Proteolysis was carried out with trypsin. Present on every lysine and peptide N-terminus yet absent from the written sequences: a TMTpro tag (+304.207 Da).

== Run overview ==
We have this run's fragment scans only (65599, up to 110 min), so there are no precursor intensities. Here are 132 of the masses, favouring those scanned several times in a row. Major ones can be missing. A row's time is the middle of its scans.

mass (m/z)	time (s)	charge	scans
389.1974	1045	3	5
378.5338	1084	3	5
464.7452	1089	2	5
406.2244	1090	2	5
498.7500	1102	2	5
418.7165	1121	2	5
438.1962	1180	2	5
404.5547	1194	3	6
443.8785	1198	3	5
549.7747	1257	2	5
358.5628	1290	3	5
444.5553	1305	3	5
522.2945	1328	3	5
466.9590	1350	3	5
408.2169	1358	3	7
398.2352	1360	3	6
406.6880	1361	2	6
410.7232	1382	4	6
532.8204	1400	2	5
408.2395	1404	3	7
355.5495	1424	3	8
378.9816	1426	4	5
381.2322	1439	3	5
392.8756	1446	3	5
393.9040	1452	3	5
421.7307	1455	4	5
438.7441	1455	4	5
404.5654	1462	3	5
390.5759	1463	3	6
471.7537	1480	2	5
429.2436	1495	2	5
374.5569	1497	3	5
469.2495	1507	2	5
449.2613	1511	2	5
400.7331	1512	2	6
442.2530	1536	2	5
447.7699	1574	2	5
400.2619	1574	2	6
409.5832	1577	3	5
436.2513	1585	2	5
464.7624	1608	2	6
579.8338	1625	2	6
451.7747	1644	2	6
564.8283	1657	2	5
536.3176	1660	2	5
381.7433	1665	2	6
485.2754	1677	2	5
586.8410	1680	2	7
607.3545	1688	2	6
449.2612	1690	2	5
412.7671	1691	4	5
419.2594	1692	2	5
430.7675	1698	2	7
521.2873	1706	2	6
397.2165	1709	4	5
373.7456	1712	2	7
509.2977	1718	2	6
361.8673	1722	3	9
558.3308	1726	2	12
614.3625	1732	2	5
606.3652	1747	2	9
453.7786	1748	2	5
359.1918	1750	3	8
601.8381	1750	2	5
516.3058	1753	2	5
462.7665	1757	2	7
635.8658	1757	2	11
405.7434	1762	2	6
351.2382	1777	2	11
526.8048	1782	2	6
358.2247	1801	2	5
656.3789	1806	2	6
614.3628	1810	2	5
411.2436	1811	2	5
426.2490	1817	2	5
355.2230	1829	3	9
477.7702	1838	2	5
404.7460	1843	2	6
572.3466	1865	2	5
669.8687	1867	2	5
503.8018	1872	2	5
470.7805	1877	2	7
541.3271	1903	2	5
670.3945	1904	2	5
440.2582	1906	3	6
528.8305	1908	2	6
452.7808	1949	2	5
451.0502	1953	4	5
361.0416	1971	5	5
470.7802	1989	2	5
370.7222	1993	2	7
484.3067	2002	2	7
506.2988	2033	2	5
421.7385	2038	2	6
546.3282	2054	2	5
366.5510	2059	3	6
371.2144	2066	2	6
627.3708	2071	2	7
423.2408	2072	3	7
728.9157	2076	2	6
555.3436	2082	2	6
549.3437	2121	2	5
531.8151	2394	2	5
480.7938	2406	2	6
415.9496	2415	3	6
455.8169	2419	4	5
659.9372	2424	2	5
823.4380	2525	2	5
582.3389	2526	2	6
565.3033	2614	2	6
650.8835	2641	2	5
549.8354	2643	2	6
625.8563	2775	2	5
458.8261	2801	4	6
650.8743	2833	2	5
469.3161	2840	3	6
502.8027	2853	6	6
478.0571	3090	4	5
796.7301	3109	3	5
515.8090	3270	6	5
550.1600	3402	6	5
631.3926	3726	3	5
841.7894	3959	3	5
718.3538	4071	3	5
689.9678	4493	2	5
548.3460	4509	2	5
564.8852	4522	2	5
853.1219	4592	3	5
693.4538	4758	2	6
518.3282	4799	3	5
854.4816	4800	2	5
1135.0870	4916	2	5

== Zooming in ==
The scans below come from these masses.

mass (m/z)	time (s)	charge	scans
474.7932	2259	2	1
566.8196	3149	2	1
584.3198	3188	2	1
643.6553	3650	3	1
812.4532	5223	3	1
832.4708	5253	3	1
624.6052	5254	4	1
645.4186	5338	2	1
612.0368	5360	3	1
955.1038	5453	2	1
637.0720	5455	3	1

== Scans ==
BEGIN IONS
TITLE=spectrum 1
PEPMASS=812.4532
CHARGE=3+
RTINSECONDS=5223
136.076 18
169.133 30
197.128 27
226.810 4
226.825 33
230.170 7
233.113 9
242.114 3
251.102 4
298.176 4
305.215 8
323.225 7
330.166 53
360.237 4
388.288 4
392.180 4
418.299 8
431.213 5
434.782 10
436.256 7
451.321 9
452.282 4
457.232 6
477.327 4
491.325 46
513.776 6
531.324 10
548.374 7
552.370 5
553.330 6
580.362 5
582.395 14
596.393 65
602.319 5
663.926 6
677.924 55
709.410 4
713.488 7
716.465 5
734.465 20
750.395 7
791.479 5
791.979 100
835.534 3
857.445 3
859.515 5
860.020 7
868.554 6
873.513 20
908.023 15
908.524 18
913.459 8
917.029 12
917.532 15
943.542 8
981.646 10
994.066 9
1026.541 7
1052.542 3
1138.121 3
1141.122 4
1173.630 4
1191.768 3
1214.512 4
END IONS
Match: MKLPIYLDYSATTPVD (near certain)
Peak assignments: 136.076 Imm-Y; 169.133 PV-CO internal; 197.128 PV internal; 233.113 y2+; 251.102 YS internal; 298.176 TPV internal; 305.215 intact tag; 330.166 y3+; 392.180 YLD internal; 431.213 y4+; 434.782 b2++; 436.256 b1+; 491.325 b3++; 596.393 b5++; 602.319 PIYLD internal; 677.924 b6++; 734.465 b7++; 791.979 b8++; 868.554 b2+; 873.513 b9++; 908.023 b10-H2O++; 908.524 b10-H2O++ M+1; 917.029 b10++; 917.532 b10++ M+1; 943.542 b11-H2O++; 981.646 b3+; 994.066 b12-H2O++; 1191.768 b5+

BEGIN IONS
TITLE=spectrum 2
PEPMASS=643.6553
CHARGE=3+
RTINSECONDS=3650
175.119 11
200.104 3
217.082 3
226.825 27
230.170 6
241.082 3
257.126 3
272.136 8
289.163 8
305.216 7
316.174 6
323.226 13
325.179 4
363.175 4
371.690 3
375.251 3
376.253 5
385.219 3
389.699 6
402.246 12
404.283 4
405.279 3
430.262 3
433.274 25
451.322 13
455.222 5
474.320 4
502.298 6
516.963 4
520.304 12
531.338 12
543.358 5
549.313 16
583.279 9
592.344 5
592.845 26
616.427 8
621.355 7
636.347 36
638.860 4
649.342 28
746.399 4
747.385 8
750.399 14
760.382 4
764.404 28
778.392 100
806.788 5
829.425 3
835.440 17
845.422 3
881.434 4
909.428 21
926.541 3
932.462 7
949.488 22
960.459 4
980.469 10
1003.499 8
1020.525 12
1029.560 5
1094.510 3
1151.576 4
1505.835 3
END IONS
Match: QSEEMANAQSFLNR (near certain)
Peak assignments: 175.119 y1+; 200.104 AQ internal; 217.082 SE internal; 257.126 ANA internal; 272.136 y2-NH3+; 289.163 y2+; 305.216 intact tag; 385.219 y3-NH3+; 402.246 y3+; 405.279 a1+; 433.274 b1+; 502.298 b2-H2O+; 520.304 b2+; 549.313 y4+; 621.355 a3+; 636.347 y5+; 649.342 b3+; 746.399 y6-H2O+; 747.385 y6-NH3+; 750.399 a4+; 760.382 b4-H2O+; 764.404 y6+; 778.392 b4+; 835.440 y7+; 881.434 a5+; 909.428 b5+; 932.462 y8-NH3+; 949.488 y8+; 980.469 b6+; 1003.499 y9-NH3+; 1020.525 y9+; 1094.510 b7+; 1151.576 y10+

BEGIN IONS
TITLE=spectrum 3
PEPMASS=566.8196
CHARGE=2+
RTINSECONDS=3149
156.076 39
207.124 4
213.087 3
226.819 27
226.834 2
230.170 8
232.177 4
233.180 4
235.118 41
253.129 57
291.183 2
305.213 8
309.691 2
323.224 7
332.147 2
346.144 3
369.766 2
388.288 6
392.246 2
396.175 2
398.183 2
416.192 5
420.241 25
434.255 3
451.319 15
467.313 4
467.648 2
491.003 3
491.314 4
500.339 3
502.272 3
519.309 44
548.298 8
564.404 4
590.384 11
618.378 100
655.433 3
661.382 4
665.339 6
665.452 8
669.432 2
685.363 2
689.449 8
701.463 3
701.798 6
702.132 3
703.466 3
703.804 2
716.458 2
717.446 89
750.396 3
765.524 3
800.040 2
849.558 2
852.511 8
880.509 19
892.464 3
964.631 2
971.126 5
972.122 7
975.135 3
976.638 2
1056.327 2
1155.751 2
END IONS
Match: DVVVYPH (near certain)
Peak assignments: 156.076 y1+; 235.118 y2-H2O+; 253.129 y2+; 305.213 intact tag; 392.246 a1+; 398.183 y3-H2O+; 416.192 y3+; 420.241 b1+; 491.314 a2+; 519.309 b2+; 590.384 a3+; 618.378 b3+; 689.449 a4+; 717.446 b4+; 852.511 a5+; 880.509 b5+

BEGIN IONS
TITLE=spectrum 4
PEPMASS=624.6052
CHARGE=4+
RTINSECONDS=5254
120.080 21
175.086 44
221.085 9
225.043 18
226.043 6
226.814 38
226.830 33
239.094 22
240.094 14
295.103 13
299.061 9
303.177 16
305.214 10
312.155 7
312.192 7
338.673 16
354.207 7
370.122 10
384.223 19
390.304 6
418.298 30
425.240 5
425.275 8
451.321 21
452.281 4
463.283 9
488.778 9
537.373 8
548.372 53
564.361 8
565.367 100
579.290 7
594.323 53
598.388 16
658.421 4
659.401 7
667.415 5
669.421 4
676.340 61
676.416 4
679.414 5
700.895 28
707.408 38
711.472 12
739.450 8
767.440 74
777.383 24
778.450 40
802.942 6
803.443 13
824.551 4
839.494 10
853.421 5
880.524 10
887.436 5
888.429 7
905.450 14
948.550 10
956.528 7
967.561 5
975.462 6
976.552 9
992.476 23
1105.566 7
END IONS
Match: TGMLALGFPDVLHYQPK (near certain)
Peak assignments: 120.080 Imm-F; 305.214 intact tag; 312.155 PDV internal; 425.240 PDVL internal; 451.321 y1+; 463.283 b2+; 488.778 y5++; 548.372 y2+; 594.323 b3+; 658.421 y3-H2O+; 659.401 y3-NH3+; 679.414 a4+; 700.895 y9++; 707.408 b4+; 778.450 b5+; 802.942 y11++; 839.494 y4+; 948.550 b7+; 976.552 y5+

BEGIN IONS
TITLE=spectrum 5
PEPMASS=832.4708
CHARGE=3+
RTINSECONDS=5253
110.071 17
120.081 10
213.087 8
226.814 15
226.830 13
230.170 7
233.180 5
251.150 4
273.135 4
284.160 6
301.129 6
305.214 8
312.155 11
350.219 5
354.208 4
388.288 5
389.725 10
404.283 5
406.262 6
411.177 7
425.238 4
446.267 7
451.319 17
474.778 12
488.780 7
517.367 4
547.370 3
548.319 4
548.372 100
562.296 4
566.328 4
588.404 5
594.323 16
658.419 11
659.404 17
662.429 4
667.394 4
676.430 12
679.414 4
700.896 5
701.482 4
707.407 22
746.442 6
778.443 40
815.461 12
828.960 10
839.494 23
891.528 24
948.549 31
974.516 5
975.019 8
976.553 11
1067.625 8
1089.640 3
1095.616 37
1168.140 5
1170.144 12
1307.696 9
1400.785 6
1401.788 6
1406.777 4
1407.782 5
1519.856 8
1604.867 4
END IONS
Same neutral mass as scan 4, at another charge and at about the same time. Shared peaks include that scan's b5+, b7+, y1+, y2+, y4+, y5+, y5++ and y9++.
Match: TGMLALGFPDVLHYQPK (near certain)
Peak assignments: 110.071 Imm-H; 120.081 Imm-F; 213.087 PD internal; 251.150 LH internal; 273.135 HY-CO internal; 301.129 HY internal; 305.214 intact tag; 312.155 PDV internal; 350.219 VLH internal; 406.262 b1+; 425.238 PDVL internal; 451.319 y1+; 488.780 y5++; 548.372 y2+; 562.296 PDVLH internal; 566.328 a3+; 594.323 b3+; 658.419 y3-H2O+; 659.404 y3-NH3+; 676.430 y3+; 679.414 a4+; 700.896 y9++; 707.407 b4+; 778.443 b5+; 828.960 b13++; 839.494 y4+; 891.528 b6+; 948.549 b7+; 974.516 b15++; 975.019 b15++ M+1; 976.553 y5+; 1067.625 a8+; 1089.640 y6+; 1095.616 b8+; 1307.696 b10+; 1400.785 y9+; 1401.788 y9+ M+1; 1406.777 b11+; 1407.782 b11+ M+1; 1519.856 b12+; 1604.867 y11+

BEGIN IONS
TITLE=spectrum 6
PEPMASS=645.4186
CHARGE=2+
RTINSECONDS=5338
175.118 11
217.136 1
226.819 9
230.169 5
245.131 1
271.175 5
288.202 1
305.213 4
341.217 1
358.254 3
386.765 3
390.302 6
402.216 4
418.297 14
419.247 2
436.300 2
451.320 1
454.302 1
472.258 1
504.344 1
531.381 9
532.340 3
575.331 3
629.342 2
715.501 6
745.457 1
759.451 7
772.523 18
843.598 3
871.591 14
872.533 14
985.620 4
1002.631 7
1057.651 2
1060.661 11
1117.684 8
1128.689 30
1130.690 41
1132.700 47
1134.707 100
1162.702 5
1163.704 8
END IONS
Match: LLLAGVMLR (near certain)
Peak assignments: 175.118 y1+; 271.175 y2-NH3+; 288.202 y2+; 305.213 intact tag; 341.217 LAGV internal; 390.302 a1+; 402.216 y3-NH3+; 418.297 b1+; 419.247 y3+; 531.381 b2+; 575.331 y5+; 629.342 y6-NH3+; 715.501 b4+; 759.451 y7+; 772.523 b5+; 843.598 a6+; 871.591 b6+; 872.533 y8+; 1002.631 b7+

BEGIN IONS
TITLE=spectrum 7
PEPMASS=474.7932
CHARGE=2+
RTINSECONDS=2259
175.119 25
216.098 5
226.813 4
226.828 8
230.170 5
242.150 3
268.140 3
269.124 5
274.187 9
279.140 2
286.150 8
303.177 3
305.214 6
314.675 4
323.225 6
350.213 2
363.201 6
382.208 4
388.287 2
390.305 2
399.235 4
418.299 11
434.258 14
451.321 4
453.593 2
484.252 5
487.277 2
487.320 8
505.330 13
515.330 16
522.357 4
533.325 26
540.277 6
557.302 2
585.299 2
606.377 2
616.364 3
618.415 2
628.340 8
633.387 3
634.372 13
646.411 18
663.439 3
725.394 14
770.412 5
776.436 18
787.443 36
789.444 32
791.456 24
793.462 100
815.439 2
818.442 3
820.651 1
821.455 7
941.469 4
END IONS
Match: no reliable match

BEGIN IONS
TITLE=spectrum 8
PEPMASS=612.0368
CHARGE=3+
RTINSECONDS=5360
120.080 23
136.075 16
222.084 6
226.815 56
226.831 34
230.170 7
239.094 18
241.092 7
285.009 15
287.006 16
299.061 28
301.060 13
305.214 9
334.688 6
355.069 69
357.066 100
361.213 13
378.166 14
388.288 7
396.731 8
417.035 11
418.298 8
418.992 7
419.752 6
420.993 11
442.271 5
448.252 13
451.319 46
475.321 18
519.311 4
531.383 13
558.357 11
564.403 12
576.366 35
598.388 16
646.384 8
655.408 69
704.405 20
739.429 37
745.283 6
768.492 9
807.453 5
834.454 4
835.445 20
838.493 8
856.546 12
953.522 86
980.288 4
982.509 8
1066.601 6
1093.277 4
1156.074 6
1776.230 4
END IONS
Match: GITYVDILGFK (near certain)
Peak assignments: 120.080 Imm-F; 136.075 Imm-Y; 305.214 intact tag; 378.166 YVD internal; 451.319 y1+; 475.321 b2+; 558.357 b3-H2O+; 576.366 b3+; 598.388 y2+; 655.408 y3+; 739.429 b4+; 768.492 y4+; 838.493 b5+; 953.522 b6+; 1066.601 b7+

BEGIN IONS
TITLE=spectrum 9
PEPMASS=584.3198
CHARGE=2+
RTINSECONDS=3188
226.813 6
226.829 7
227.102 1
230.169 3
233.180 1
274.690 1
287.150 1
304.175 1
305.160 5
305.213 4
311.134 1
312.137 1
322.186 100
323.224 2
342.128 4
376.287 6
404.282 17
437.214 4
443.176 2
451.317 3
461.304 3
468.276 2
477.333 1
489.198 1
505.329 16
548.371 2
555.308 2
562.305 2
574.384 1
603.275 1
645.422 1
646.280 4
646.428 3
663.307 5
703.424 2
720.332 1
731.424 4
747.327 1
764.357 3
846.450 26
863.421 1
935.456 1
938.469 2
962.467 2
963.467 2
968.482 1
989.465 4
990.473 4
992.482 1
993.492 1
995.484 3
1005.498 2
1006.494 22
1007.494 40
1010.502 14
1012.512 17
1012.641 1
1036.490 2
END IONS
Match: VTPEDFR (likely)
Peak assignments: 227.102 PE internal; 304.175 y2-H2O+; 305.160 y2-NH3+; 305.213 intact tag; 322.186 y2+; 342.128 PED internal; 376.287 a1+; 404.282 b1+; 437.214 y3+; 443.176 TPED internal; 477.333 a2+; 489.198 PEDF internal; 505.329 b2+; 574.384 a3+; 646.280 y5-NH3+; 663.307 y5+; 703.424 a4+; 731.424 b4+; 747.327 y6-NH3+; 764.357 y6+; 846.450 b5+

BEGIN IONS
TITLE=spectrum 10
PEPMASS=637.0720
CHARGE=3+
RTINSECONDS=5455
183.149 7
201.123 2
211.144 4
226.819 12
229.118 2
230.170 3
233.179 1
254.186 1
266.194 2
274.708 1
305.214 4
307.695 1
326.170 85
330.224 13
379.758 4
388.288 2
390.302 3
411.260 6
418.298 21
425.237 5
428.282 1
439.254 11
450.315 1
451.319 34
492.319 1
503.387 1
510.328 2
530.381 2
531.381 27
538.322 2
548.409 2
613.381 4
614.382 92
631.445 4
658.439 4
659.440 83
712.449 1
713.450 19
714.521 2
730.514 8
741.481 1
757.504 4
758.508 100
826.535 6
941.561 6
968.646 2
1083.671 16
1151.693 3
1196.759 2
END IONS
Match: LIQVPLDLVYK (near certain)
Peak assignments: 183.149 PL-CO internal; 201.123 LD-CO internal; 211.144 PL internal; 229.118 LD internal; 305.214 intact tag; 307.695 y2++; 326.170 PLD internal; 390.302 a1+; 418.298 b1+; 425.237 VPLD internal; 439.254 PLDL internal; 451.319 y1+; 503.387 a2+; 531.381 b2+; 538.322 PLDLV internal; 614.382 y2+; 631.445 a3+; 659.440 b3+; 713.450 y3+; 730.514 a4+; 741.481 b4-NH3+; 758.508 b4+; 826.535 y4+; 941.561 y5+; 968.646 b6+; 1083.671 b7+; 1151.693 y7+; 1196.759 b8+

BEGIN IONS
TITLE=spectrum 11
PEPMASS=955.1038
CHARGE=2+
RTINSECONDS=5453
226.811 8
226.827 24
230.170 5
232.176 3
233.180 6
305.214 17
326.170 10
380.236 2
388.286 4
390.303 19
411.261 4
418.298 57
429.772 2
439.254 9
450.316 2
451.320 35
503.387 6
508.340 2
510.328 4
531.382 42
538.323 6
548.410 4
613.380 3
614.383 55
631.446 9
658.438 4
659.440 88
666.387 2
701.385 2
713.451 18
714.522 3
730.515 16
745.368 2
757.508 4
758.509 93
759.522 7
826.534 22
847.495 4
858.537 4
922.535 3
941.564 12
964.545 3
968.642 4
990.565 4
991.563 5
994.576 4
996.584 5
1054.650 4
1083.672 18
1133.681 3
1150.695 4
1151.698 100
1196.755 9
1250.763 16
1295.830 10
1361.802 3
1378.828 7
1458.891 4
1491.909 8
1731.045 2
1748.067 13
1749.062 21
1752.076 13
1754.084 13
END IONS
The same neutral mass as scan 10, in a different charge state and at about the same time. The peaks in common include that scan's b7+, b8+, y1+, y2+, y3+, y4+, y5+ and y7+.
Match: LIQVPLDLVYK (near certain)
Peak assignments: 305.214 intact tag; 326.170 PLD internal; 390.303 a1+; 418.298 b1+; 439.254 PLDL internal; 451.320 y1+; 503.387 a2+; 531.382 b2+; 538.323 PLDLV internal; 614.383 y2+; 631.446 a3+; 659.440 b3+; 701.385 PLDLVY internal; 713.451 y3+; 730.515 a4+; 758.509 b4+; 826.534 y4+; 941.564 y5+; 968.642 b6+; 1054.650 y6+; 1083.672 b7+; 1133.681 y7-H2O+; 1151.698 y7+; 1196.755 b8+; 1250.763 y8+; 1295.830 b9+; 1361.802 y9-NH3+; 1378.828 y9+; 1458.891 b10+; 1491.909 y10+

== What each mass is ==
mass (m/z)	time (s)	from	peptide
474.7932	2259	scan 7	unassigned
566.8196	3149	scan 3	DVVVYPH
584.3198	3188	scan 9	VTPEDFR (uncertain)
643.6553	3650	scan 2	QSEEMANAQSFLNR
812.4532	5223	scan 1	MKLPIYLDYSATTPVD
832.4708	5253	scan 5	TGMLALGFPDVLHYQPK
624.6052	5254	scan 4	TGMLALGFPDVLHYQPK
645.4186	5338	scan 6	LLLAGVMLR
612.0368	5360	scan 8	GITYVDILGFK
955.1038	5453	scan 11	LIQVPLDLVYK
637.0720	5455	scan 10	LIQVPLDLVYK